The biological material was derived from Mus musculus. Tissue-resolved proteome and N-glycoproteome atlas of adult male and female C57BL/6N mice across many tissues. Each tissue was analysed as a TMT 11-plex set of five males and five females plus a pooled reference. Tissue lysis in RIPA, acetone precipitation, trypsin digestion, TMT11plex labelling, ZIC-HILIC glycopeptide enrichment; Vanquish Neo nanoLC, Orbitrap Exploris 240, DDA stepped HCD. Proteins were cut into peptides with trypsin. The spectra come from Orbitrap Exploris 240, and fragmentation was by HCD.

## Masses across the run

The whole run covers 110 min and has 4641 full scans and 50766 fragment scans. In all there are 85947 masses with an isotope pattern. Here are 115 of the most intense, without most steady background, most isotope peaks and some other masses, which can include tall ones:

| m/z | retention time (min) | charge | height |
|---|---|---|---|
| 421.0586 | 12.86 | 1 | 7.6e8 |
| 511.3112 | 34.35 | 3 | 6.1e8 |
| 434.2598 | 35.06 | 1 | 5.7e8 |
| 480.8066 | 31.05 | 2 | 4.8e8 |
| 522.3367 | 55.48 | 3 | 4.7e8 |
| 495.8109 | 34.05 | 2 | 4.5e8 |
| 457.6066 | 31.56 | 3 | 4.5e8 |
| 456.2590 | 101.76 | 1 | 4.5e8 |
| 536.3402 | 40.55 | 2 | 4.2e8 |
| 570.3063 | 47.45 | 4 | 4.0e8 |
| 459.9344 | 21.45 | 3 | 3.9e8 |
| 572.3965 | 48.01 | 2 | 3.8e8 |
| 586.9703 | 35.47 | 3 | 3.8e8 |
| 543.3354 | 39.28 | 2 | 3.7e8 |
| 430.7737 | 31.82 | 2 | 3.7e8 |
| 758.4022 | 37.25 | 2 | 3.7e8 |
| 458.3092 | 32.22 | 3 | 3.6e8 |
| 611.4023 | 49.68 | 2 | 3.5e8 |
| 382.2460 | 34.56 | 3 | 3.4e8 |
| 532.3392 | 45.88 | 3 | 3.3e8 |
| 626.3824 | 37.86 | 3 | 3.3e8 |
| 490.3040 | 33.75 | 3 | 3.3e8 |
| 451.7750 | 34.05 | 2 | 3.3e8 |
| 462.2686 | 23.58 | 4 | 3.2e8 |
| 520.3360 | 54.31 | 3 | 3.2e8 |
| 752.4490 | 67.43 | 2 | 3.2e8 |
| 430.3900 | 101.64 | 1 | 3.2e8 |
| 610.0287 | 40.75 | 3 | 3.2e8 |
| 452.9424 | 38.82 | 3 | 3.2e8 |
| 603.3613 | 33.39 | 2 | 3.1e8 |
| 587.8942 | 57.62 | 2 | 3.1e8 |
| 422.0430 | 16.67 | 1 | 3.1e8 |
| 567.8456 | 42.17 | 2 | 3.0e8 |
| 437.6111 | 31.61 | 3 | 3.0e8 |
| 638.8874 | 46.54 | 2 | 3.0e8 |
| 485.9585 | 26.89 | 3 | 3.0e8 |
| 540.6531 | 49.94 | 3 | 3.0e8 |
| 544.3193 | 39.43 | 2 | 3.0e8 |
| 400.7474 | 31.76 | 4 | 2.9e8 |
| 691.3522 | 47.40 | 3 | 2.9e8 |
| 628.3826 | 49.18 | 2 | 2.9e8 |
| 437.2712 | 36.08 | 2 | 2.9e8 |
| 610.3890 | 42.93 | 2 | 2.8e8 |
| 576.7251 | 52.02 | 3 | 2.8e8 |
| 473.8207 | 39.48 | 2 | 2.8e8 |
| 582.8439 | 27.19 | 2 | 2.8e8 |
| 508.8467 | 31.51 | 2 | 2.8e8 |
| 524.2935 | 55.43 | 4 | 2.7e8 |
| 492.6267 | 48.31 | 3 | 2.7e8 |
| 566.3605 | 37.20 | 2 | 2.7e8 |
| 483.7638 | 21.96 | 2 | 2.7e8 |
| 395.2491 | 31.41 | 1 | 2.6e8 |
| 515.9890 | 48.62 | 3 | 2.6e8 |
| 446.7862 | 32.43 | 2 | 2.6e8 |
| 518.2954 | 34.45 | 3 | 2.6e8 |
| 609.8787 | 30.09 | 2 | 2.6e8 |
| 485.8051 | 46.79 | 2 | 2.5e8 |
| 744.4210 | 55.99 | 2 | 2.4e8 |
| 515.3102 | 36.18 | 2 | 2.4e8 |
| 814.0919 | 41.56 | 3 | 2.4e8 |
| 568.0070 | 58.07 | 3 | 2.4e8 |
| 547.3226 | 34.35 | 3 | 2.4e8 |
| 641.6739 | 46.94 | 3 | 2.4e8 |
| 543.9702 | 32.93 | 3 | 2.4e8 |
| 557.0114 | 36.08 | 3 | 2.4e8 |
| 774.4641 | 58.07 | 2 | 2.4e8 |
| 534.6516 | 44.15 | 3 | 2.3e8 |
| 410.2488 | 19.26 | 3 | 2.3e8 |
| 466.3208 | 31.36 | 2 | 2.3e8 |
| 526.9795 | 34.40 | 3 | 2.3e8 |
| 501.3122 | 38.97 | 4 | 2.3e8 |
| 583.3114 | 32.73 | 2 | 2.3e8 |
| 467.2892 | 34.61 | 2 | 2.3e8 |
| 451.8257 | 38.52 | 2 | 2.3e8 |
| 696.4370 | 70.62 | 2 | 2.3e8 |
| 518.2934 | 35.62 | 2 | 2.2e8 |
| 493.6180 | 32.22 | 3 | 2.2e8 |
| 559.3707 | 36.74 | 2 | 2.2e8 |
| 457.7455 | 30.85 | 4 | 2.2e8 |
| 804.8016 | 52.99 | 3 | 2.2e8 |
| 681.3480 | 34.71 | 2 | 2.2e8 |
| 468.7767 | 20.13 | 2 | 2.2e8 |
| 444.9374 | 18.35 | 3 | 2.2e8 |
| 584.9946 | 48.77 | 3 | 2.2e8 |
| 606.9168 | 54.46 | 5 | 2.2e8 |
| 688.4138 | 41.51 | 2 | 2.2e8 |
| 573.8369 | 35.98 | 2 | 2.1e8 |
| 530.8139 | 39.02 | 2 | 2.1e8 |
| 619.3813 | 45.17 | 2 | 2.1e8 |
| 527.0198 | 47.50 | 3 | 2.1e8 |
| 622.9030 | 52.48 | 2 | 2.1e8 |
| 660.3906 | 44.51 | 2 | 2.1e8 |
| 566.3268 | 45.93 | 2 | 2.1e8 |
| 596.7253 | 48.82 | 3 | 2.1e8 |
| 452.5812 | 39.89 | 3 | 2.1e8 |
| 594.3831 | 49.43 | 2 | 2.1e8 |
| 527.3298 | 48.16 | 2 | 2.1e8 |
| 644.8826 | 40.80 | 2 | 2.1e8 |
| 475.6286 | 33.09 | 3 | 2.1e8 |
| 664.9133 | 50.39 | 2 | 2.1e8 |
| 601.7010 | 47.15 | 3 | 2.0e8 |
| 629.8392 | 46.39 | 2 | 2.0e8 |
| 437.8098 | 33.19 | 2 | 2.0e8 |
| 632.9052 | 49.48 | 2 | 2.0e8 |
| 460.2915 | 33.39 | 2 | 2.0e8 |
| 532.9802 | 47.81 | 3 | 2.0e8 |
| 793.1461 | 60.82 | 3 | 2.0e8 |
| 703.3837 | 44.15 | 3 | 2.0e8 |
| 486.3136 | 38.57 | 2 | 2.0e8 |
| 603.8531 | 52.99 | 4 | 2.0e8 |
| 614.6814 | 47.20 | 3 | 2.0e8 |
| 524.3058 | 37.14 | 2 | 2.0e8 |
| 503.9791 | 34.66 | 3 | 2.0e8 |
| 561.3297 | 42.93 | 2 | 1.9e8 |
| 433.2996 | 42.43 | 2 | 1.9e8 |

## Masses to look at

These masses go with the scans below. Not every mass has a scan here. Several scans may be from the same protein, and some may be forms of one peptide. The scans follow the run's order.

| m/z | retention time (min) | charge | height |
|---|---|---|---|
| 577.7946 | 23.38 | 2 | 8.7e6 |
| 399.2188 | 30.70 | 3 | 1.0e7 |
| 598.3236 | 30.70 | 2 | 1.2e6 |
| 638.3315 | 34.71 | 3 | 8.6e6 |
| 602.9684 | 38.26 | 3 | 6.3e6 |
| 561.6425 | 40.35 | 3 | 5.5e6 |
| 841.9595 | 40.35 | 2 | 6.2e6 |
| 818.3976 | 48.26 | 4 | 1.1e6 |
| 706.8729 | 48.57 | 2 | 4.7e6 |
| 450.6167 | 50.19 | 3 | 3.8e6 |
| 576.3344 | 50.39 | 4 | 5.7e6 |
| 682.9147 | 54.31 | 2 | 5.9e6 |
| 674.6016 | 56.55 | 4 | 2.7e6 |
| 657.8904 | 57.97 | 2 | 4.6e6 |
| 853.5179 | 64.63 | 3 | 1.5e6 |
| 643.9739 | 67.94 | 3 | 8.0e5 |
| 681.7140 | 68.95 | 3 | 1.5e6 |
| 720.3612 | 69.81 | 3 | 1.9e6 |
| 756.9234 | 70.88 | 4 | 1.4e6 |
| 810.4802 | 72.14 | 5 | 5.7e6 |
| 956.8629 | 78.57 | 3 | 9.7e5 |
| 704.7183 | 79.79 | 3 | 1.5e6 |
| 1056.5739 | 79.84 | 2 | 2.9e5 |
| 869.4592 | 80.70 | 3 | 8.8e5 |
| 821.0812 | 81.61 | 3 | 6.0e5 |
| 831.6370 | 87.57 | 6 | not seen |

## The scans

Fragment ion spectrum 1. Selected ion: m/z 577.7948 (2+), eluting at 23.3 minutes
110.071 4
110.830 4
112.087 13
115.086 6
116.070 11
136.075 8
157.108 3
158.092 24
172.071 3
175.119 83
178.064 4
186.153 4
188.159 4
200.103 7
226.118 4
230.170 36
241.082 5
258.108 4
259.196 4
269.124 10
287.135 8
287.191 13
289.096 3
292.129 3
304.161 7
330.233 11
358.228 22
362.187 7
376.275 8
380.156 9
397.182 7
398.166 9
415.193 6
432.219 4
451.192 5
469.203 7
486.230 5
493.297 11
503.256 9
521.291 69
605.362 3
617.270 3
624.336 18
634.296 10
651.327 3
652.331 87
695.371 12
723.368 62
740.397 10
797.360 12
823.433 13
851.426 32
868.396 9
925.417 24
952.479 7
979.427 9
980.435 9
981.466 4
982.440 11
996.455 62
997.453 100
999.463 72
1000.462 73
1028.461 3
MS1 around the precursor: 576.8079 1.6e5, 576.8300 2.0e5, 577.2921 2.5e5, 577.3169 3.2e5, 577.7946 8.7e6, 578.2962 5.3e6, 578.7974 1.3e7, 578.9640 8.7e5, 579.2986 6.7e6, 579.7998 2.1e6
Peak labels: 175.119 [y1]; 304.161 [y2]; 432.219 [y3]; 503.256 [y4]; 634.296 [y5]; 797.360 [y6]; 868.396 [y7]; 287.191 [b1]; 358.228 [b2]; 521.291 [b3]; 652.331 [b4]; 723.368 [b5]; 851.426 [b6]; 157.108 [y1-18]; 158.092 [y1-17]; 287.135 [y2-17]; 415.193 [y3-17]; 486.230 [y4-17]; 617.270 [y5-17]; 259.196 [a1]; 330.233 [a2]; 493.297 [a3]; 624.336 [a4]; 695.371 [a5]; 823.433 [a6]; 200.103 [int(AQ)]; 258.108 [int(QE)]; 112.087 [imm R-17]; 136.075 [imm Y]; 230.170 [cleaved tag]
Peptide matches:
#1 [+229.1629]-GAYMAQER: 0.99

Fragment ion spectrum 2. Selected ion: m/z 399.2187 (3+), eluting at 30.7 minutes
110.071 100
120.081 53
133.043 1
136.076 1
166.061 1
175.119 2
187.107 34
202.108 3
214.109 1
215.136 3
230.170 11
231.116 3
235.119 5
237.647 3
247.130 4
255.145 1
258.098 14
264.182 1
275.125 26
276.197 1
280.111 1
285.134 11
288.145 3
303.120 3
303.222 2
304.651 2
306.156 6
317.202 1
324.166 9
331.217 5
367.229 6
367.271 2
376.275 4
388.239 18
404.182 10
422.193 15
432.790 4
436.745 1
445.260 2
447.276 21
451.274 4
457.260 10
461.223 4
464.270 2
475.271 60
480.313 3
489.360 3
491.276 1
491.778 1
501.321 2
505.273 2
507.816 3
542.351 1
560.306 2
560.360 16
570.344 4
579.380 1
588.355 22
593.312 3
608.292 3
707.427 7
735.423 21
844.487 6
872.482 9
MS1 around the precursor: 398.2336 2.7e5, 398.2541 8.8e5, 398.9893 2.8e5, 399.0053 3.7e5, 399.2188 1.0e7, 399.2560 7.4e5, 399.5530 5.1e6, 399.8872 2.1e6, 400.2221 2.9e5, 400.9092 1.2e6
Peak labels: 187.107 [y2]; 324.166 [y3]; 461.223 [y4]; 231.116 [y4^2]; 608.292 [y5]; 304.651 [y5^2]; 331.217 [b1]; 388.239 [b2]; 475.271 [b3]; 588.355 [b4]; 735.423 [b5]; 872.482 [b6]; 436.745 [b6^2]; 505.273 [b7^2]; 306.156 [y3-18]; 457.260 [b3-18]; 570.344 [b4-18]; 303.222 [a1]; 447.276 [a3]; 560.360 [a4]; 707.427 [a5]; 844.487 [a6]; 235.119 [int(HP)]; 247.130 [int(HH-28)]; 275.125 [int(HH)]; 285.134 [int(FH)]; 422.193 [int(FHH)]; 110.071 [imm H]; 120.081 [imm F]; 230.170 [cleaved tag]
Peptide matches:
#1 [+229.1629]-TGSLFHHPA: 0.99

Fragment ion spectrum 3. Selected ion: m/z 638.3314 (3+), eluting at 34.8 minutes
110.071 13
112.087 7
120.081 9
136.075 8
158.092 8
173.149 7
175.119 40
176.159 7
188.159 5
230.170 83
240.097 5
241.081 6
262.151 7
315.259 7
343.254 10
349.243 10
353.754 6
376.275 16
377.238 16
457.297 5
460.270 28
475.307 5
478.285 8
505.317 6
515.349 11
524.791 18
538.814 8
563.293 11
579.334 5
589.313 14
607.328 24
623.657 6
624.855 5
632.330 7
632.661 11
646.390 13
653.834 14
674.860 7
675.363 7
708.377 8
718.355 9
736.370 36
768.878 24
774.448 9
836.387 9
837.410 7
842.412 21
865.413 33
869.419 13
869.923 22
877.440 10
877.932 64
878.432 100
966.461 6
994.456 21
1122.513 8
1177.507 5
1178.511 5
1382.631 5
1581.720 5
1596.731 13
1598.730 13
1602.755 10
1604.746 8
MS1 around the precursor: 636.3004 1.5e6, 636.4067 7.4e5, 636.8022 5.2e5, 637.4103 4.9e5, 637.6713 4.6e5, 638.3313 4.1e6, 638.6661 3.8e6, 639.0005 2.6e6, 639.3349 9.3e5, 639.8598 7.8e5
Peak labels: 175.119 [y1]; 460.270 [y5^2]; 524.791 [y6^2]; 589.313 [y7^2]; 653.834 [y8^2]; 718.355 [y9^2]; 768.878 [y10^2]; 377.238 [b1]; 478.285 [b2]; 607.328 [b3]; 736.370 [b4]; 865.413 [b5]; 994.456 [b6]; 1122.513 [b7]; 158.092 [y1-17]; 515.349 [y2-17]; 646.390 [y3-17]; 774.448 [y4-17]; 349.243 [a1]; 579.334 [a3]; 708.377 [a4]; 966.461 [a6]; 632.330 [prec-18^3]; 632.661 [prec-17^3]; 112.087 [imm R-17]; 120.081 [imm F]; 230.170 [cleaved tag]
Peptide matches:
#1 [+229.1629]-FTEEEEQQMK[+229.1629]R: 0.99

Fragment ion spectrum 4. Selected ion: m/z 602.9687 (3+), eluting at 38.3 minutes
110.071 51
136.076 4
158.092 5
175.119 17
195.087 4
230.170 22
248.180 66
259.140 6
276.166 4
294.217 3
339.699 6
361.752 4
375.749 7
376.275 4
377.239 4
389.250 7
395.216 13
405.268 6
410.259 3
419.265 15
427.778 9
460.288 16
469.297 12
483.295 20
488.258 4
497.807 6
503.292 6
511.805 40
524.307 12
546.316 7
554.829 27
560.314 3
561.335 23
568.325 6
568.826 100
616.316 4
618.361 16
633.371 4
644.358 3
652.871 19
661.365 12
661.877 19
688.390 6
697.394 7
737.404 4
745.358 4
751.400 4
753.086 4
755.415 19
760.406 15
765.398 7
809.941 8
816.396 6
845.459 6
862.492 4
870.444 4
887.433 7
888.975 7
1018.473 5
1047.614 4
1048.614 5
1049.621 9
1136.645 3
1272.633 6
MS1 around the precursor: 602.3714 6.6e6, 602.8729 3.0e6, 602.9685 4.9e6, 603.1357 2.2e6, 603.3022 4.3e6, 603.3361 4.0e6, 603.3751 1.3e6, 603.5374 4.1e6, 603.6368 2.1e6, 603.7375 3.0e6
Peak labels: 175.119 [y1]; 488.258 [y5]; 616.316 [y6]; 745.358 [y7]; 816.396 [y8]; 887.433 [y9]; 1018.473 [y10]; 377.239 [b1]; 524.307 [b2]; 661.365 [b3]; 395.216 [b4^2]; 158.092 [y1-17]; 633.371 [a3]; 110.071 [imm H]; 230.170 [cleaved tag]
Peptide matches:
#1 [+229.1629]-FFHQMAAEQGQAGR: 0.99

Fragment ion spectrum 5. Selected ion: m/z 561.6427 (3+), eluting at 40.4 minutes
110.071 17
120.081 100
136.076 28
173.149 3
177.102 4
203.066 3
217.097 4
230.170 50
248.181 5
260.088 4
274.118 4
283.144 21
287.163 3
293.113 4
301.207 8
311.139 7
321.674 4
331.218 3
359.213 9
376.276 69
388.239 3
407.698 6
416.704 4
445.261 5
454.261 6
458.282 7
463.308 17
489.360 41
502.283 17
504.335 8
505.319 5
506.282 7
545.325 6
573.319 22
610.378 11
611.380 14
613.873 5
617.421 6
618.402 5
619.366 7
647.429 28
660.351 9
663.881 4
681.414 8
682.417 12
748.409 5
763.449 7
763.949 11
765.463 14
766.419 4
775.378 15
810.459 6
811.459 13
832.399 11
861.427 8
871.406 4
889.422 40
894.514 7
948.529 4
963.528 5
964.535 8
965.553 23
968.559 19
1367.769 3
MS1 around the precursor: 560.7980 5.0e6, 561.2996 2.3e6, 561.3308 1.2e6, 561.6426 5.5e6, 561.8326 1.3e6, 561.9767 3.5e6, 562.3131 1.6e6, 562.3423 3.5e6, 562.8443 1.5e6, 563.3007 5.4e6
Peak labels: 376.276 [y1]; 489.360 [y2]; 647.429 [y4]; 301.207 [b1]; 388.239 [b2]; 445.261 [b3]; 502.283 [b4]; 573.319 [b5]; 660.351 [b6]; 775.378 [b7]; 832.399 [b8]; 889.422 [b9]; 871.406 [b9-18]; 545.325 [a5]; 861.427 [a9]; 203.066 [int(SD)]; 260.088 [int(SDG)]; 120.081 [imm F]; 230.170 [cleaved tag]
Peptide matches:
#1 [+229.1629]-ASGGASDGGFSAIK[+229.1629]: 0.99

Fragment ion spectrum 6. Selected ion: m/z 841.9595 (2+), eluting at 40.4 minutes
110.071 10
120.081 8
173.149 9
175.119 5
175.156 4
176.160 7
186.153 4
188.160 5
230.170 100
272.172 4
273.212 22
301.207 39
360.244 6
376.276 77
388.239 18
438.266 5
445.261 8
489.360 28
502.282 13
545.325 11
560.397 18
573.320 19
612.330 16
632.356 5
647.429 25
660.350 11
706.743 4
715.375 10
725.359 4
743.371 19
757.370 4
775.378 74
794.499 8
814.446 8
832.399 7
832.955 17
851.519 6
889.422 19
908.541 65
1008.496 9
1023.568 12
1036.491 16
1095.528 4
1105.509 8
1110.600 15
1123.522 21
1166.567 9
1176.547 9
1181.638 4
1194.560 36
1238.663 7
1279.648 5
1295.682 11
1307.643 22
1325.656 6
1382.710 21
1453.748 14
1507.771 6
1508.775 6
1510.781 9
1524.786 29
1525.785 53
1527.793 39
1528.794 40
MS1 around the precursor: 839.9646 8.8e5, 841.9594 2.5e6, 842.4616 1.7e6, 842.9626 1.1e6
The same neutral mass as scan 5, at another charge and at about the same time. Shared peaks include scan 5's b5, b6, b7, b8, b9, y1, y2 and y4.
Peak labels: 376.276 [y1]; 489.360 [y2]; 560.397 [y3]; 647.429 [y4]; 794.499 [y5]; 851.519 [y6]; 908.541 [y7]; 1023.568 [y8]; 1110.600 [y9]; 1181.638 [y10]; 1238.663 [y11]; 1295.682 [y12]; 1382.710 [y13]; 301.207 [b1]; 388.239 [b2]; 445.261 [b3]; 502.282 [b4]; 573.320 [b5]; 660.350 [b6]; 775.378 [b7]; 832.399 [b8]; 889.422 [b9]; 1036.491 [b10]; 1123.522 [b11]; 1194.560 [b12]; 1307.643 [b13]; 757.370 [b7-18]; 1105.509 [b11-18]; 1176.547 [b12-18]; 273.212 [a1]; 360.244 [a2]; 545.325 [a5]; 632.356 [a6]; 1008.496 [a10]; 1095.528 [a11]; 1166.567 [a12]; 1279.648 [a13]; 832.955 [prec-18^2]; 120.081 [imm F]; 230.170 [cleaved tag]
Peptide matches:
#1 [+229.1629]-ASGGASDGGFSAIK[+229.1629]: 0.99

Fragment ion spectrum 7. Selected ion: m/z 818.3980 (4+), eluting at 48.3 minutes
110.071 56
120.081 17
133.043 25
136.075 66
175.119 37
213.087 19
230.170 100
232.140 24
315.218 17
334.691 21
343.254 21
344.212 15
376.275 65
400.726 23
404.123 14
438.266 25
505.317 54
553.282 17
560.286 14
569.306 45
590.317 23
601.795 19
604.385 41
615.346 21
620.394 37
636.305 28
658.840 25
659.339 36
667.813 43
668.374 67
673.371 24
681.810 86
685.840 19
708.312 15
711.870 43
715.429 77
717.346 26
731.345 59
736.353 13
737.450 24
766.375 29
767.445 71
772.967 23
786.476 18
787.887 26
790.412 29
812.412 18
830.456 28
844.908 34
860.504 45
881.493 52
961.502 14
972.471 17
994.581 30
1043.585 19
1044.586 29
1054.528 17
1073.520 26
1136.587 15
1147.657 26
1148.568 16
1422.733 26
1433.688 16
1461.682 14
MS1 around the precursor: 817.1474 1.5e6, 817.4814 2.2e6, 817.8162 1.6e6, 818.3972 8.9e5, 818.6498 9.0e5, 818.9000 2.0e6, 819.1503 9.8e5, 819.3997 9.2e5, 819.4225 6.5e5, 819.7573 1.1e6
Peak labels: 376.275 [y1]; 715.429 [y4]; 830.456 [y5]; 961.502 [y6]; 1422.733 [y10]; 711.870 [y10^2]; 438.266 [b2]; 569.306 [b3]; 668.374 [b4]; 334.691 [b4^2]; 767.445 [b5]; 636.305 [b9^2]; 404.123 [int(C[+57.0215]QD)]; 708.312 [int(PLNHMD)]; 110.071 [imm H]; 133.043 [imm C(cam)]; 136.075 [imm Y]; 230.170 [cleaved tag]
Peptide matches:
#1 [+229.1629]-HAMVVC[+57.0215]QDTDDAYIPLNHMDPNQK[+229.1629]: 0.90
Apparently also in the isolation window: [+229.1629]-LRGEDGESEC[+57.0215]VINYVEK[+229.1629], 3+, precursor 819.09. Ions: 505.317 [y2]; 604.385 [y3]; 881.493 [y5]; 994.581 [y6]; 1461.682 [b11]

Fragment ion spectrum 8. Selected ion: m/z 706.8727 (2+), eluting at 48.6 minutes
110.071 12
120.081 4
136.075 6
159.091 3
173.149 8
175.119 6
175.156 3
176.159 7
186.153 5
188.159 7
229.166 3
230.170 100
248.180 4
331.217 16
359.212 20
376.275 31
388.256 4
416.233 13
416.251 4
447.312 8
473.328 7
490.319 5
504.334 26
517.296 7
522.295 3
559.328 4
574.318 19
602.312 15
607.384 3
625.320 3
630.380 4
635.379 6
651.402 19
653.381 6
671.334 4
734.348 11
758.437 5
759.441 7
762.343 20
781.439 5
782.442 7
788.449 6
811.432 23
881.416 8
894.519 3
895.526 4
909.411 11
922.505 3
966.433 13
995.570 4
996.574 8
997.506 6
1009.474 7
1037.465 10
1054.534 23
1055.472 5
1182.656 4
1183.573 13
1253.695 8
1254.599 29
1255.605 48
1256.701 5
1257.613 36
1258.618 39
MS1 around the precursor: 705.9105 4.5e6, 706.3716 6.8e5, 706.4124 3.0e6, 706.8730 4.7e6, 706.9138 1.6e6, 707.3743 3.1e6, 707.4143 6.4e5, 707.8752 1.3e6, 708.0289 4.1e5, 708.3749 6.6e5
Peak labels: 376.275 [y1]; 447.312 [y2]; 504.334 [y3]; 651.402 [y4]; 811.432 [y5]; 997.506 [y6]; 1054.534 [y7]; 359.212 [b1]; 416.233 [b2]; 602.312 [b3]; 762.343 [b4]; 909.411 [b5]; 966.433 [b6]; 1037.465 [b7]; 331.217 [a1]; 574.318 [a3]; 734.348 [a4]; 881.416 [a5]; 1009.474 [a7]; 120.081 [imm F]; 159.091 [imm W]; 230.170 [cleaved tag]
Peptide matches:
#1 [+229.1629]-EGWC[+57.0215]FGAK[+229.1629]: 0.99
Apparently also in the isolation window: [+229.1629]-WTIQYNK[+229.1629], 2+, precursor 705.91. Ions: 490.319 [y2]; 517.296 [b2]; 630.380 [b3]; 653.381 [y3]; 758.437 [b4]; 781.439 [y4]; 894.519 [y5]; 995.570 [y6]

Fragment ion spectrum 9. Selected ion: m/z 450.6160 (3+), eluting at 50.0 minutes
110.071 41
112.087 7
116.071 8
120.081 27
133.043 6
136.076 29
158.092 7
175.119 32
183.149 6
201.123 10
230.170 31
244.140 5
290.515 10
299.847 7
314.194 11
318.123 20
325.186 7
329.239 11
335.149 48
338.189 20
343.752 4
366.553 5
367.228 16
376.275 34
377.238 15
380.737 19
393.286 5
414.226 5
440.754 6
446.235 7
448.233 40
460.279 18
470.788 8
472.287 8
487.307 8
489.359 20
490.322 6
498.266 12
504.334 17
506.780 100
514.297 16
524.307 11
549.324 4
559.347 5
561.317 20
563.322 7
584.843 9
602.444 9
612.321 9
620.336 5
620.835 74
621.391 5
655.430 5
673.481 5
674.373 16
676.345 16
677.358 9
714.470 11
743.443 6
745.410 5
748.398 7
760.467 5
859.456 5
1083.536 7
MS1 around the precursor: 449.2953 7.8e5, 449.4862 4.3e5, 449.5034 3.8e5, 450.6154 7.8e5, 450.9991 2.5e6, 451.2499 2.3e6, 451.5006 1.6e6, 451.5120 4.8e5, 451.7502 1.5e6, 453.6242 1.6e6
Peak labels: 376.275 [y1]; 489.359 [y2]; 602.444 [y3]; 673.481 [y4]; 367.228 [b1]; 514.297 [b2]; 677.358 [b3]; 748.398 [b4]; 110.071 [imm H]; 120.081 [imm F]; 136.076 [imm Y]; 230.170 [cleaved tag]
Peptide matches:
#1 [+229.1629]-HFYALLK[+229.1629]: 0.99

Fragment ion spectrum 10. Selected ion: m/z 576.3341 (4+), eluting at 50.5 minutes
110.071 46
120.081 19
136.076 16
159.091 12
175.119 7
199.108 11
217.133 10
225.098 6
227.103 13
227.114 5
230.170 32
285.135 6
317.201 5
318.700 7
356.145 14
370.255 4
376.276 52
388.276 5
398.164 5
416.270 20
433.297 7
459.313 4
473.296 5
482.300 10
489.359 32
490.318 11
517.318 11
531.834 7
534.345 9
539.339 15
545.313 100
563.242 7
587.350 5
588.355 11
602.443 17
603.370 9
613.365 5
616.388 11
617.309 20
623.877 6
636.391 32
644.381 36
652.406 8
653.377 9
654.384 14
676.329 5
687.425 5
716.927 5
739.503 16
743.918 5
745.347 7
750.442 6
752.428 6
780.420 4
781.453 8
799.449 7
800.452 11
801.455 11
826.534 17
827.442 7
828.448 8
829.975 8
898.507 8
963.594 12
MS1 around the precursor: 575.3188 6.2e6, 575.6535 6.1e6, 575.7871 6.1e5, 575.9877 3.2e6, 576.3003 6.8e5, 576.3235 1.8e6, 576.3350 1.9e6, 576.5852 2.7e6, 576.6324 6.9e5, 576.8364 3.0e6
Peak labels: 376.276 [y1]; 489.359 [y2]; 602.443 [y3]; 739.503 [y4]; 370.255 [y4^2]; 826.534 [y5]; 963.594 [y6]; 482.300 [y6^2]; 531.834 [y7^2]; 652.406 [y9^2]; 716.927 [y10^2]; 781.453 [y11^2]; 829.975 [y12^2]; 317.201 [b1]; 416.270 [b2]; 545.313 [b3]; 644.381 [b4]; 473.296 [y6-18^2]; 587.350 [y8-17^2]; 388.276 [a2]; 517.318 [a3]; 616.388 [a4]; 199.108 [int(PE-28)]; 225.098 [int(HS)]; 227.103 [int(PE)]; 356.145 [int(PEE)]; 110.071 [imm H]; 230.170 [cleaved tag]
Peptide matches:
#1 [+229.1629]-SVEVPEELQVHSHLLK[+229.1629]: 0.99

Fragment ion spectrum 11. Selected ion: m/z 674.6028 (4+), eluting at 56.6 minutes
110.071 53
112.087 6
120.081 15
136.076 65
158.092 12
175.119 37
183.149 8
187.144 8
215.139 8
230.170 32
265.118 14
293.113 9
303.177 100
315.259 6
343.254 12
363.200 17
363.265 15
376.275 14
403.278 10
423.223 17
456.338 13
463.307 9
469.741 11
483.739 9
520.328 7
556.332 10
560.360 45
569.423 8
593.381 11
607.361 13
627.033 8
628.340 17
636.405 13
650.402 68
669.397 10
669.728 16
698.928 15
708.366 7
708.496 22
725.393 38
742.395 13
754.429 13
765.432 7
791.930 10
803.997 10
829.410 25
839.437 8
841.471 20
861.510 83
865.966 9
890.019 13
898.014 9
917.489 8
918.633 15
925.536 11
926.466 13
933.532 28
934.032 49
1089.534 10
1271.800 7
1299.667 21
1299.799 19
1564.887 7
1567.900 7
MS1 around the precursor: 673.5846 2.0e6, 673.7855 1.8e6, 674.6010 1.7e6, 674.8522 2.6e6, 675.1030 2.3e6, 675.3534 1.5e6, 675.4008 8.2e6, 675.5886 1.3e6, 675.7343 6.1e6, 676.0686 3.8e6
Peak labels: 175.119 [y1]; 556.332 [y9^2]; 742.395 [y13^2]; 791.930 [y14^2]; 829.410 [b5]; 483.739 [b6^2]; 158.092 [y1-17]; 110.071 [imm H]; 112.087 [imm R-17]; 120.081 [imm F]; 136.076 [imm Y]; 230.170 [cleaved tag]
Peptide matches:
#1 [+229.1629]-MTFYGHFVAGEDQESIRPLIR: 0.90

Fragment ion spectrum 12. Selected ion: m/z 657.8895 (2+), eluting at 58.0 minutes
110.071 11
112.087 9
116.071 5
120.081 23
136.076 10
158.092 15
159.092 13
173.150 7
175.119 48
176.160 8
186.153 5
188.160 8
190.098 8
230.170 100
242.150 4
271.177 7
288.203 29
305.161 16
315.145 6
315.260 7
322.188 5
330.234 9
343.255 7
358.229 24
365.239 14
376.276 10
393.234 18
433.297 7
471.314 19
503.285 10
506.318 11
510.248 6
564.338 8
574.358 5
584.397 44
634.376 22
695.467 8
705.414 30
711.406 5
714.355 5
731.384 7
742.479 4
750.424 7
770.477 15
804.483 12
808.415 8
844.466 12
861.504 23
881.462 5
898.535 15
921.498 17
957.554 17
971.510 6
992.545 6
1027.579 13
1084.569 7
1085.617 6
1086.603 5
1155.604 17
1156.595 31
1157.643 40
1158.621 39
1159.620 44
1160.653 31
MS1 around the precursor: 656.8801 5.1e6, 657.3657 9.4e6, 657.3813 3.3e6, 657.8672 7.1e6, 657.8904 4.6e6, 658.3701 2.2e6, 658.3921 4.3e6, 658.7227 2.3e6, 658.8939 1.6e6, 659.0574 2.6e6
Peak labels: 175.119 [y1]; 288.203 [y2]; 731.384 [y5]; 844.466 [y6]; 957.554 [y7]; 358.229 [b1]; 471.314 [b2]; 584.397 [b3]; 770.477 [b4]; 898.535 [b5]; 1027.579 [b6]; 158.092 [y1-17]; 271.177 [y2-17]; 714.355 [y5-17]; 330.234 [a1]; 742.479 [a4]; 112.087 [imm R-17]; 159.092 [imm W]; 230.170 [cleaved tag]
Peptide matches:
#1 [+229.1629]-QLLWQELR: 0.99
Apparently also in the isolation window: [+229.1629]-YLQAVGMFR, 2+, precursor 657.36. Ions: 322.188 [y2]; 506.318 [b2]; 510.248 [y4]; 634.376 [b3]; 705.414 [b4]; 804.483 [b5]; 808.415 [y7]; 861.504 [b6]; 921.498 [y8]; 992.545 [b7]

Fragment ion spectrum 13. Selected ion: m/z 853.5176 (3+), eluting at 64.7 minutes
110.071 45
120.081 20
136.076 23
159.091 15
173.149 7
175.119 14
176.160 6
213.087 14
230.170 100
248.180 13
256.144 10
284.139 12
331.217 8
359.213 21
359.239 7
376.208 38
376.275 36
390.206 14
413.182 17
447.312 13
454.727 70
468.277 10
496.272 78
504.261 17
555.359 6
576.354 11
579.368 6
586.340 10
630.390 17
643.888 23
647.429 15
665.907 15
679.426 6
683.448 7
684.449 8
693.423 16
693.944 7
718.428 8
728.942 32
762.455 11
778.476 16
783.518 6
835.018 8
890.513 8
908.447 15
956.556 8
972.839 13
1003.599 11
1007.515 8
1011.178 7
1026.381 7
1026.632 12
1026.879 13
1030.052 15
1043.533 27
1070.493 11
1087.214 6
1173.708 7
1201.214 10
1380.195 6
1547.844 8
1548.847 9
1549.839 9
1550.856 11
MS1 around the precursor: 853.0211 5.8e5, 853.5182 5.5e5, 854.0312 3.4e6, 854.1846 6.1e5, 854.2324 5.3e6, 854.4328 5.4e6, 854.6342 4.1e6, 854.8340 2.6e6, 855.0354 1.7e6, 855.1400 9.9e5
Peak labels: 376.275 [y1]; 447.312 [y2]; 647.429 [y4]; 762.455 [y5]; 890.513 [y6]; 1003.599 [y7]; 1173.708 [y9]; 586.340 [b4]; 579.368 [b7^2]; 643.888 [b8^2]; 693.423 [b9^2]; 728.942 [b10^2]; 778.476 [b11^2]; 835.018 [b12^2]; 956.556 [b14^2]; 1026.632 [b6-18]; 230.170 [cleaved tag]
Peptide matches:
#1 [+229.1629]-AAVDTK[+229.1629]LEVAVLQDSIAK[+229.1629]: 0.99
Apparently also in the isolation window: [+229.1629]-EHPWEVMPDLYFYRDPEEIEK[+229.1629]EEQAAAEK[+229.1629], 5+, precursor 854.03. Ions: 496.272 [b2]; 576.354 [y3]; 718.428 [y5]; 908.447 [b5]; 1007.515 [b6]

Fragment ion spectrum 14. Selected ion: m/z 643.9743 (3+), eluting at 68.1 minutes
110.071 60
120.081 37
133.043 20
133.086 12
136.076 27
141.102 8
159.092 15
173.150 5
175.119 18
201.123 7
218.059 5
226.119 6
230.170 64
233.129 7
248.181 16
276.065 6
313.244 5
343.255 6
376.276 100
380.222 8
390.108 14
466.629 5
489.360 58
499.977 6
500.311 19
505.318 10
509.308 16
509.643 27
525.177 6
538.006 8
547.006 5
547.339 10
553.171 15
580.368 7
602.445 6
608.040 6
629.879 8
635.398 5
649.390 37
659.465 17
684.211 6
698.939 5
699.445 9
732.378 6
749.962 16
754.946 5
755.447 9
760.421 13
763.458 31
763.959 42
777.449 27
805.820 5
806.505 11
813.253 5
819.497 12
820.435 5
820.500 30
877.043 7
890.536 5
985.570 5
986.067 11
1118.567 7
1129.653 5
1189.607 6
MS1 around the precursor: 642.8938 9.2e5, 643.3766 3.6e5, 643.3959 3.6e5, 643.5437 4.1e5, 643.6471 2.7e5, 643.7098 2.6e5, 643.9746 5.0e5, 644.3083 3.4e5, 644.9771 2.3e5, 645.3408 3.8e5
Peak labels: 376.276 [y1]; 489.360 [y2]; 649.390 [y3]; 777.449 [y4]; 890.536 [y5]; 276.065 [b2]; 390.108 [b3]; 553.171 [b4]; 684.211 [b5]; 813.253 [b6]; 760.421 [y4-17]; 133.043 [a1]; 525.177 [a4]; 136.076 [imm Y]; 230.170 [cleaved tag]
Peptide matches:
#1 C[+57.0215]DNYMENLLQC[+57.0215]IK[+229.1629]: 0.99

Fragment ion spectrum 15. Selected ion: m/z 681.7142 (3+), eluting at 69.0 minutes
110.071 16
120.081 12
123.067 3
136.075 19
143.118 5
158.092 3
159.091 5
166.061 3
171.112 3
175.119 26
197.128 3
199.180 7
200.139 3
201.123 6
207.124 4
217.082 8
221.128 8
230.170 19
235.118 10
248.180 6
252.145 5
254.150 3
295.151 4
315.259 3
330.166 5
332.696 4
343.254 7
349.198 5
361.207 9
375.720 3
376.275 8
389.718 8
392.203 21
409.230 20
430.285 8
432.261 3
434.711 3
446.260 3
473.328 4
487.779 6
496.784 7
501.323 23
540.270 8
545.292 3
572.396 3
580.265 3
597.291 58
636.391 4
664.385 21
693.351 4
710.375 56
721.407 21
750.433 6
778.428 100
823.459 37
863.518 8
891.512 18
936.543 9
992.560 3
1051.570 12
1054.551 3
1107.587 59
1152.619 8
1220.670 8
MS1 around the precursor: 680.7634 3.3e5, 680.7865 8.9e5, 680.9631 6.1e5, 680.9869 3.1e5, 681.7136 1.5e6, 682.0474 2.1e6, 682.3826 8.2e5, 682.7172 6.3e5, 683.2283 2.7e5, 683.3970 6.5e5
Peak labels: 175.119 [y1]; 409.230 [y3]; 540.270 [y4]; 597.291 [y5]; 710.375 [y6]; 823.459 [y7]; 936.543 [y8]; 1051.570 [y9]; 1152.619 [y10]; 343.254 [b1]; 430.285 [b2]; 501.323 [b3]; 664.385 [b4]; 721.407 [b5]; 778.428 [b6]; 891.512 [b7]; 992.560 [b8]; 1107.587 [b9]; 1220.670 [b10]; 158.092 [y1-17]; 295.151 [y2-17]; 392.203 [y3-17]; 580.265 [y5-17]; 693.351 [y6-17]; 315.259 [a1]; 473.328 [a3]; 636.391 [a4]; 750.433 [a6]; 863.518 [a7]; 143.118 [int(GI-28)]; 171.112 [int(GI)]; 207.124 [int(PH-28)]; 217.082 [int(TD)]; 235.118 [int(PH)]; 330.166 [int(ITD)]; 110.071 [imm H]; 136.075 [imm Y]; 230.170 [cleaved tag]
Peptide matches:
#1 [+229.1629]-LSAYGGITDIIIGMPHR: 0.99

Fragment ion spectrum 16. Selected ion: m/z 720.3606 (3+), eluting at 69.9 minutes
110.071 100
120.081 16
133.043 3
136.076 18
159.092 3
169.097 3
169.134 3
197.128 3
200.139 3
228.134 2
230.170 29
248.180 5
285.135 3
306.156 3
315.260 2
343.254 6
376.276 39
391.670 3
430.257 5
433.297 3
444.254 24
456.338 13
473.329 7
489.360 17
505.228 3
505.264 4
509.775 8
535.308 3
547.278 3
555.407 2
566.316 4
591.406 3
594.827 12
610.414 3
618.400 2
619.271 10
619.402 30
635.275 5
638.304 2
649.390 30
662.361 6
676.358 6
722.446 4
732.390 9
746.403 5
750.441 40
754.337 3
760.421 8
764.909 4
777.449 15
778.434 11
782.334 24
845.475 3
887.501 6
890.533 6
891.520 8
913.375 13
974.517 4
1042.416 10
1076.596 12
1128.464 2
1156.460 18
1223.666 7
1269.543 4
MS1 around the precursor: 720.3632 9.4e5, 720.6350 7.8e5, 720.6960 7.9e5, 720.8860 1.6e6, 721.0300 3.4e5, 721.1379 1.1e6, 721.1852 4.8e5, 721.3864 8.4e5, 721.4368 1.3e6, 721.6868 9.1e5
Compared with scan 14, the neutral mass is about 229.16 Da heavier. Recurring here: that scan's y1, y2, y3, y4 and y5. Shifted by that mass: scan 14's b2 to 505.228, b3 to 619.271, b4 to 782.334, b5 to 913.375, b6 to 1042.416.
Peak labels: 376.276 [y1]; 489.360 [y2]; 649.390 [y3]; 777.449 [y4]; 890.533 [y5]; 505.228 [b2]; 619.271 [b3]; 782.334 [b4]; 913.375 [b5]; 1042.416 [b6]; 1156.460 [b7]; 1269.543 [b8]; 760.421 [y4-17]; 754.337 [a4]; 1128.464 [a7]; 133.043 [imm C(cam)]; 136.076 [imm Y]; 230.170 [cleaved tag]
Peptide matches:
#1 [+229.1629]-C[+57.0215]DNYMENLLQC[+57.0215]IK[+229.1629]: 0.99
Apparently also in the isolation window: [+229.1629]-LLYMHMLGYPAHFGQLEC[+57.0215]LK[+229.1629], 4+, precursor 720.64. Ions: 456.338 [b2]; 619.402 [b3]; 750.441 [b4]; 778.434 [y4]; 887.501 [b5]; 891.520 [y5]; 1076.596 [y7]; 1223.666 [y8]

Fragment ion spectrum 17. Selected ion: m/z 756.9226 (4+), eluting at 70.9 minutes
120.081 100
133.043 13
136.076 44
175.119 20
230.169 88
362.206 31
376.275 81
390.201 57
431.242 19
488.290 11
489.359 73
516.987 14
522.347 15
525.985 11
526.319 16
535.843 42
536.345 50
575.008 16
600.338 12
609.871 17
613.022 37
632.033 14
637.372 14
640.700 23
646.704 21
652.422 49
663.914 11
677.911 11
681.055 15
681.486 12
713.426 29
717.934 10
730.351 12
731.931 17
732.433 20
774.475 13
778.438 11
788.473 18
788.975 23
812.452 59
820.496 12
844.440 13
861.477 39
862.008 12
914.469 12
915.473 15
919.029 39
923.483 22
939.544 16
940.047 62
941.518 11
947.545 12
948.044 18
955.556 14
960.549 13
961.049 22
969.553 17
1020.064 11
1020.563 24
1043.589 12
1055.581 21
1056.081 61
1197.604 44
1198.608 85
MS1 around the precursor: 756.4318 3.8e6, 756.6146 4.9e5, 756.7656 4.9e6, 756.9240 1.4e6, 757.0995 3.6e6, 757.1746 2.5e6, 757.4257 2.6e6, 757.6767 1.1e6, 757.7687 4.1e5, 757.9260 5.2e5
Peak labels: 376.275 [y1]; 489.359 [y2]; 652.422 [y3]; 812.452 [y4]; 861.477 [b5]; 431.242 [b5^2]; 609.871 [b6^2]; 731.931 [b8^2]; 488.290 [b8^3]; 788.473 [b9^2]; 525.985 [b9^3]; 862.008 [b10^2]; 575.008 [b10^3]; 919.029 [b11^2]; 613.022 [b11^3]; 969.553 [b12^2]; 646.704 [b12^3]; 923.483 [y5-17]; 960.549 [b12-18^2]; 120.081 [imm F]; 133.043 [imm C(cam)]; 136.076 [imm Y]; 230.169 [cleaved tag]; 526.319 [b9^3 iso1]; 732.433 [b8^2 iso1]; 788.975 [b9^2 iso1]; 961.049 [b12-18^2 iso1]
Peptide matches:
#1 [+229.1629]-RFNVDK[+229.1629]PFIFNTFQC[+57.0215]YLK[+229.1629]: 0.99
Apparently also in the isolation window: [+229.1629]-C[+57.0215]PLLK[+229.1629]PWALTFSYGR, 3+, precursor 756.43. Ions: 175.119 [y1]; 600.338 [b3]; 713.426 [b4]; 730.351 [y6]; 914.469 [y8]; 1197.604 [y10]

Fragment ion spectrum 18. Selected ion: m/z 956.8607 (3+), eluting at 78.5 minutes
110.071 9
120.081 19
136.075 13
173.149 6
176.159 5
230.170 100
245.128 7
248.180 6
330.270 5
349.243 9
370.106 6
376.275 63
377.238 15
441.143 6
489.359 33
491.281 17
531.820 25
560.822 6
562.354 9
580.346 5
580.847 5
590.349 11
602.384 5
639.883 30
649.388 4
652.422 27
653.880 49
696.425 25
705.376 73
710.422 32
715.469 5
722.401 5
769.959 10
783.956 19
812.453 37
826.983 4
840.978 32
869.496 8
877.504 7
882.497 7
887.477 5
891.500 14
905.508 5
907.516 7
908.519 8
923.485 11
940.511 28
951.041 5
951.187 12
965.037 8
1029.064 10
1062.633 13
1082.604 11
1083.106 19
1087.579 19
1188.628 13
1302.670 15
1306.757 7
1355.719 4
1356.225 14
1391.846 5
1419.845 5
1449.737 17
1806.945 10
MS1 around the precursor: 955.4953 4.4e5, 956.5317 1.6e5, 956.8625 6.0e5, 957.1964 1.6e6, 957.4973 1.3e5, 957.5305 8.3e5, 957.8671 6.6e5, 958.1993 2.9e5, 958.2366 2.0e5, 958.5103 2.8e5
Compared with scan 17, the neutral mass is about 156.10 Da lighter. Shared peaks include that scan's y1, y2, y3 and y4. Shifted by that mass, divided by the ion's charge: scan 17's b5 to 705.376 (b4 here), b6^2 to 531.820 (b5^2 here), b8^2 to 653.880 (b7^2 here), b9^2 to 710.422 (b8^2 here), b10^2 to 783.956 (b9^2 here).
Peak labels: 376.275 [y1]; 489.359 [y2]; 652.422 [y3]; 812.453 [y4]; 940.511 [y5]; 1087.579 [y6]; 1188.628 [y7]; 1302.670 [y8]; 1449.737 [y9]; 1806.945 [y12]; 1082.604 [y13^2]; 377.238 [b1]; 491.281 [b2]; 590.349 [b3]; 705.376 [b4]; 1062.633 [b5]; 531.820 [b5^2]; 580.346 [b6^2]; 1306.757 [b7]; 653.880 [b7^2]; 1419.845 [b8]; 710.422 [b8^2]; 783.956 [b9^2]; 840.978 [b10^2]; 891.500 [b11^2]; 965.037 [b12^2]; 1029.064 [b13^2]; 923.485 [y5-17]; 882.497 [b11-18^2]; 349.243 [a1]; 562.354 [a3]; 1391.846 [a8]; 951.187 [prec-17^3]; 245.128 [int(PF)]; 602.384 [int(K[+229.1629]PF)]; 715.469 [int(K[+229.1629]PFI)]; 120.081 [imm F]; 136.075 [imm Y]; 230.170 [cleaved tag]; 580.847 [b6^2 iso1]; 1083.106 [y13^2 iso1]
Peptide matches:
#1 [+229.1629]-FNVDK[+229.1629]PFIFNTFQC[+57.0215]YLK[+229.1629]: 0.99

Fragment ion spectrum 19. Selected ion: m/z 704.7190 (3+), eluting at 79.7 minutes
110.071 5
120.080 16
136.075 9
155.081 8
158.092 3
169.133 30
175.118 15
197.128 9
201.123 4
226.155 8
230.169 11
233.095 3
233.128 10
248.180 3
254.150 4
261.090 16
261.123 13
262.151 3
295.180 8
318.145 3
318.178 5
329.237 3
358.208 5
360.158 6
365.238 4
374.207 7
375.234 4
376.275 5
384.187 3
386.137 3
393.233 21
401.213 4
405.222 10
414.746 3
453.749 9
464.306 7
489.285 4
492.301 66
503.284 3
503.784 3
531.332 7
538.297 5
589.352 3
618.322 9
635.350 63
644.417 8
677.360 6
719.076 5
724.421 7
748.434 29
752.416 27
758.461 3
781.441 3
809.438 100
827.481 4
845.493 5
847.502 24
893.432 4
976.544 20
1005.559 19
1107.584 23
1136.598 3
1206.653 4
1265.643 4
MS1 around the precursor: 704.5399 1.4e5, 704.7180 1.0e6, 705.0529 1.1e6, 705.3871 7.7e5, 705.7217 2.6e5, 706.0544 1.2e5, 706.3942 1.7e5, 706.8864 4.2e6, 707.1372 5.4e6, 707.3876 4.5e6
Peak labels: 175.118 [y1]; 262.151 [y2]; 375.234 [y3]; 538.297 [y4]; 635.350 [y5]; 318.178 [y5^2]; 748.434 [y6]; 847.502 [y7]; 976.544 [y8]; 1107.584 [y9]; 1206.653 [y10]; 393.233 [b1]; 492.301 [b2]; 589.352 [b3]; 752.416 [b4]; 809.438 [b5]; 1005.559 [b7]; 1136.598 [b8]; 1265.643 [b9]; 158.092 [y1-17]; 358.208 [y3-17]; 618.322 [y5-17]; 365.238 [a1]; 464.306 [a2]; 724.421 [a4]; 781.441 [a5]; 155.081 [int(GP)]; 169.133 [int(VP-28)]; 197.128 [int(VP)]; 201.123 [int(LS)]; 233.095 [int(ME-28)]; 233.128 [int(PY-28)]; 254.150 [int(GPV)]; 261.090 [int(ME)]; 261.123 [int(PY)]; 318.145 [int(PYG)]; 360.158 [int(VME)]; 374.207 [int(LPY)]; 136.075 [imm Y]; 230.169 [cleaved tag]
Peptide matches:
#1 [+229.1629]-YVPYGPVMEVLPYLSR: 0.99

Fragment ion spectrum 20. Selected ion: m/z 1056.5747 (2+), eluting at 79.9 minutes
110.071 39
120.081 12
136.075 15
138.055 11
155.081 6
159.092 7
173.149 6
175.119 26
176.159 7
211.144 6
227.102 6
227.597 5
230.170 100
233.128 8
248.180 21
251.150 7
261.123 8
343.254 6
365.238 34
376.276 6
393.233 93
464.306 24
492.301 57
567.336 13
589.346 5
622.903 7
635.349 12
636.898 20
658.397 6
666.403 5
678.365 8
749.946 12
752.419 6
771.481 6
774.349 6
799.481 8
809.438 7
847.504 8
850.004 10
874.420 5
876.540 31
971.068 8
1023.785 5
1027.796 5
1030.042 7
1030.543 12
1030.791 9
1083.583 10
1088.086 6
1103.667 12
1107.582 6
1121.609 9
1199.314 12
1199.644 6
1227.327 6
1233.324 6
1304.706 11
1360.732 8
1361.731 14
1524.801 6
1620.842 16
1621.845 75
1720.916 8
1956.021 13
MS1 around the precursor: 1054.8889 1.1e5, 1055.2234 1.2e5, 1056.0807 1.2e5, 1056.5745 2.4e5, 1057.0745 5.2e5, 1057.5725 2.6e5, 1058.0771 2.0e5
Same neutral mass as scan 19, at another charge and at about the same time. Recurring here: that scan's b2, b3, b4, b5, y1, y5, y7 and y9.
Peak labels: 175.119 [y1]; 635.349 [y5]; 847.504 [y7]; 1107.582 [y9]; 1360.732 [y12]; 1620.842 [y14]; 393.233 [b1]; 492.301 [b2]; 589.346 [b3]; 752.419 [b4]; 809.438 [b5]; 365.238 [a1]; 464.306 [a2]; 136.075 [imm Y]; 230.170 [cleaved tag]
Peptide matches:
#1 [+229.1629]-YVPYGPVMEVLPYLSR: 0.99

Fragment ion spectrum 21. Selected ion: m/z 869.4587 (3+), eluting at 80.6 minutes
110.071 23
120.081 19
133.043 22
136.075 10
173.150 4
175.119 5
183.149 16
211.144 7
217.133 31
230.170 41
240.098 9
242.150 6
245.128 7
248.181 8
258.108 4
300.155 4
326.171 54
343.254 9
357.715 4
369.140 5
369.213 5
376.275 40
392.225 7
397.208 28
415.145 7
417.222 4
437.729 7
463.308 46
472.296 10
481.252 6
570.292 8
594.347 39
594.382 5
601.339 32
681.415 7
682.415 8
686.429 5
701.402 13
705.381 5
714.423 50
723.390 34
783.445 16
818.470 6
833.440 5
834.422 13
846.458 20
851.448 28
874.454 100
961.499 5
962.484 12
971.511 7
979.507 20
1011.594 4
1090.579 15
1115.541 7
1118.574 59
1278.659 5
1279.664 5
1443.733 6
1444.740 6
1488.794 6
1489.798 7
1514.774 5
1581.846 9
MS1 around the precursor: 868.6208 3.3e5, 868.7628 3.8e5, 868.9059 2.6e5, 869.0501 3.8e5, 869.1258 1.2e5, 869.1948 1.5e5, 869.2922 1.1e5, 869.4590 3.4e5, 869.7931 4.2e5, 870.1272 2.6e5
Peak labels: 376.275 [y1]; 463.308 [y2]; 594.347 [y3]; 723.390 [y4]; 851.448 [y5]; 979.507 [y6]; 1278.659 [y9]; 1488.794 [y11]; 343.254 [b1]; 472.296 [b2]; 601.339 [b3]; 714.423 [b4]; 874.454 [b5]; 971.511 [b6]; 1118.574 [b7]; 1443.733 [b10]; 1514.774 [b11]; 705.381 [y4-18]; 833.440 [y5-18]; 834.422 [y5-17]; 417.222 [y5-18^2]; 961.499 [y6-18]; 962.484 [y6-17]; 481.252 [y6-18^2]; 686.429 [a4]; 846.458 [a5]; 1090.579 [a7]; 183.149 [int(PL-28)]; 211.144 [int(PL)]; 217.133 [int(PF-28)]; 240.098 [int(QE-18)]; 242.150 [int(LQ)]; 245.128 [int(PF)]; 258.108 [int(QE)]; 300.155 [int(LDA)]; 326.171 [int(PLD)]; 397.208 [int(PLDA)]; 570.292 [int(PFPLD)]; 120.081 [imm F]; 133.043 [imm C(cam)]; 230.170 [cleaved tag]; 1279.664 [y9 iso1]; 1444.740 [b10 iso1]; 1489.798 [y11 iso1]
Peptide matches:
#1 [+229.1629]-LEELC[+57.0215]PFPLDALQQEMSK[+229.1629]: 0.99

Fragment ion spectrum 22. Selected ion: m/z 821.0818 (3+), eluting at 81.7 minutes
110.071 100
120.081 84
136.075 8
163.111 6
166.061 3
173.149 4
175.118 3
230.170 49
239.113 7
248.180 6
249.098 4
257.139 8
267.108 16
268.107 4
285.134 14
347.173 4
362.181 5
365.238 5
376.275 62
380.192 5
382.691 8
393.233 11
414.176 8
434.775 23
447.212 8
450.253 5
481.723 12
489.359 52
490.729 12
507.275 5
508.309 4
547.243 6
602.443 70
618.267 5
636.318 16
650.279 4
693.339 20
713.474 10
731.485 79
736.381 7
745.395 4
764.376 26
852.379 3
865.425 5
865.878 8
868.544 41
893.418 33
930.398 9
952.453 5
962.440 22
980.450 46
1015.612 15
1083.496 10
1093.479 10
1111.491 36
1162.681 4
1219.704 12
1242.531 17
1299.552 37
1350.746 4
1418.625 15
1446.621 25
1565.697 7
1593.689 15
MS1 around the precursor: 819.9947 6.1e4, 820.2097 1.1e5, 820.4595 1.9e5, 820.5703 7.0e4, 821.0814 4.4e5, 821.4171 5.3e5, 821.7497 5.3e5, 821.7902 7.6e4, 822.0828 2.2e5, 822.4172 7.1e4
Peak labels: 376.275 [y1]; 489.359 [y2]; 602.443 [y3]; 731.485 [y4]; 868.544 [y5]; 434.775 [y5^2]; 1015.612 [y6]; 508.309 [y6^2]; 1162.681 [y7]; 1219.704 [y8]; 1350.746 [y9]; 393.233 [b1]; 450.253 [b2]; 507.275 [b3]; 636.318 [b4]; 693.339 [b5]; 764.376 [b6]; 893.418 [b7]; 980.450 [b8]; 1111.491 [b9]; 1242.531 [b10]; 1299.552 [b11]; 1446.621 [b12]; 1593.689 [b13]; 865.878 [b14^2]; 930.398 [b15^2]; 713.474 [y4-18]; 962.440 [b8-18]; 1093.479 [b9-18]; 365.238 [a1]; 736.381 [a6]; 865.425 [a7]; 952.453 [a8]; 1083.496 [a9]; 1418.625 [a12]; 1565.697 [a13]; 239.113 [int(HE-28)]; 249.098 [int(HE-18)]; 257.139 [int(FH-28)]; 267.108 [int(HE)]; 285.134 [int(FH)]; 362.181 [int(HEL-18)]; 380.192 [int(HEL)]; 414.176 [int(FHE)]; 110.071 [imm H]; 120.081 [imm F]; 136.075 [imm Y]; 230.170 [cleaved tag]
Peptide matches:
#1 [+229.1629]-YGGEGAESMMGFFHELLK[+229.1629]: 0.99

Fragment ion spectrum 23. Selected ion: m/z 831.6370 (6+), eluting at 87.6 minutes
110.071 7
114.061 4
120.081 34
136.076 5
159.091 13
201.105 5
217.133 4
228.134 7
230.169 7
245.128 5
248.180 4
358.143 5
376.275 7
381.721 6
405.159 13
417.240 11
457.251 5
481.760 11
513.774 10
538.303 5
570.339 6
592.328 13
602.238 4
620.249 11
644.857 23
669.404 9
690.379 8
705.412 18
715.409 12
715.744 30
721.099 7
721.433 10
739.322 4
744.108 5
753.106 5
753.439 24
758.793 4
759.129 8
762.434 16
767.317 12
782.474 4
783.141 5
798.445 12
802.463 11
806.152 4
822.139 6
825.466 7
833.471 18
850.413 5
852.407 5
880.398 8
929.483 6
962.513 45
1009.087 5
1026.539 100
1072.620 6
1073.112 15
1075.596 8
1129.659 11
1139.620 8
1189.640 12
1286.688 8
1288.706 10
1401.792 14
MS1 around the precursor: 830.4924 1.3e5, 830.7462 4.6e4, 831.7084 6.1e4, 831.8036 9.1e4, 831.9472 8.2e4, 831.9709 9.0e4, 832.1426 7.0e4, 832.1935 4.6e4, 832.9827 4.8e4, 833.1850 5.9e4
Peak labels: no assignments
Peptide matches: no reliable match

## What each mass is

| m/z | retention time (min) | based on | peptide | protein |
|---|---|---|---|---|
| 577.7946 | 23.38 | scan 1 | [+229.1629]-GAYMAQER | Prodh |
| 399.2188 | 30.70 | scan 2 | [+229.1629]-TGSLFHHPA | Prodh |
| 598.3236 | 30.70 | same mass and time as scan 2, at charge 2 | [+229.1629]-TGSLFHHPA | Prodh |
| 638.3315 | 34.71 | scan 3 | [+229.1629]-FTEEEEQQMK[+229.1629]R | Prodh |
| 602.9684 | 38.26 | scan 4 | [+229.1629]-FFHQMAAEQGQAGR | Prodh |
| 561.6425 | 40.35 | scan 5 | [+229.1629]-ASGGASDGGFSAIK[+229.1629] | Prodh |
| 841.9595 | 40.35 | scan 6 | [+229.1629]-ASGGASDGGFSAIK[+229.1629] | Prodh |
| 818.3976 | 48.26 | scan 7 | [+229.1629]-HAMVVC[+57.0215]QDTDDAYIPLNHMDPNQK[+229.1629] | Dhtkd1 |
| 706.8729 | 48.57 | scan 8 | [+229.1629]-EGWC[+57.0215]FGAK[+229.1629] | Prodh |
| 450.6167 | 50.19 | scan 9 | [+229.1629]-HFYALLK[+229.1629] | Dhtkd1 |
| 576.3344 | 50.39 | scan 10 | [+229.1629]-SVEVPEELQVHSHLLK[+229.1629] | Dhtkd1 |
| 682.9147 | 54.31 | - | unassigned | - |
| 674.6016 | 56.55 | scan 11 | [+229.1629]-MTFYGHFVAGEDQESIRPLIR | Prodh |
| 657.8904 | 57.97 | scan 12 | [+229.1629]-QLLWQELR | Prodh |
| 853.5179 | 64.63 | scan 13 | [+229.1629]-AAVDTK[+229.1629]LEVAVLQDSIAK[+229.1629] | Prodh |
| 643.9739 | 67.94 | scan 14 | C[+57.0215]DNYMENLLQC[+57.0215]IK[+229.1629] | Prodh |
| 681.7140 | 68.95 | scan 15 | [+229.1629]-LSAYGGITDIIIGMPHR | Dhtkd1 |
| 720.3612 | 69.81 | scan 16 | [+229.1629]-C[+57.0215]DNYMENLLQC[+57.0215]IK[+229.1629] | Prodh |
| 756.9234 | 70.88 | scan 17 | [+229.1629]-RFNVDK[+229.1629]PFIFNTFQC[+57.0215]YLK[+229.1629] | Prodh |
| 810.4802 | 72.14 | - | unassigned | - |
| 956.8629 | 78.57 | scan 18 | [+229.1629]-FNVDK[+229.1629]PFIFNTFQC[+57.0215]YLK[+229.1629] | Prodh |
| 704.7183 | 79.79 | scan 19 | [+229.1629]-YVPYGPVMEVLPYLSR | Prodh |
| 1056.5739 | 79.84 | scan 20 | [+229.1629]-YVPYGPVMEVLPYLSR | Prodh |
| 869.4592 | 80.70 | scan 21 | [+229.1629]-LEELC[+57.0215]PFPLDALQQEMSK[+229.1629] | Dhtkd1 |
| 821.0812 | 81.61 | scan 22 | [+229.1629]-YGGEGAESMMGFFHELLK[+229.1629] | Dhtkd1 |
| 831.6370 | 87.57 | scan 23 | unassigned | - |

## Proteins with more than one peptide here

- Scans 1, 2, 3, 4, 5, 6, 8, 11, 12, 13, 14, 16, 17, 18, 19 and 20: 13 peptides of Proline dehydrogenase 1, mitochondrial (Prodh, Q9WU79). These scans cover residues 110-130, 207-233, 256-287, 347-357, 399-416, 432-439, 443-450, 547-562, 579-586 and 591-599 of its 599 residues.
- Scans 7, 9, 10, 15, 21 and 22: 6 peptides of 2-oxoadipate dehydrogenase complex component E1 (Dhtkd1, A2ATU0). These scans cover residues 191-225, 539-554, 606-629, 813-819 and 836-853 of its 921 residues.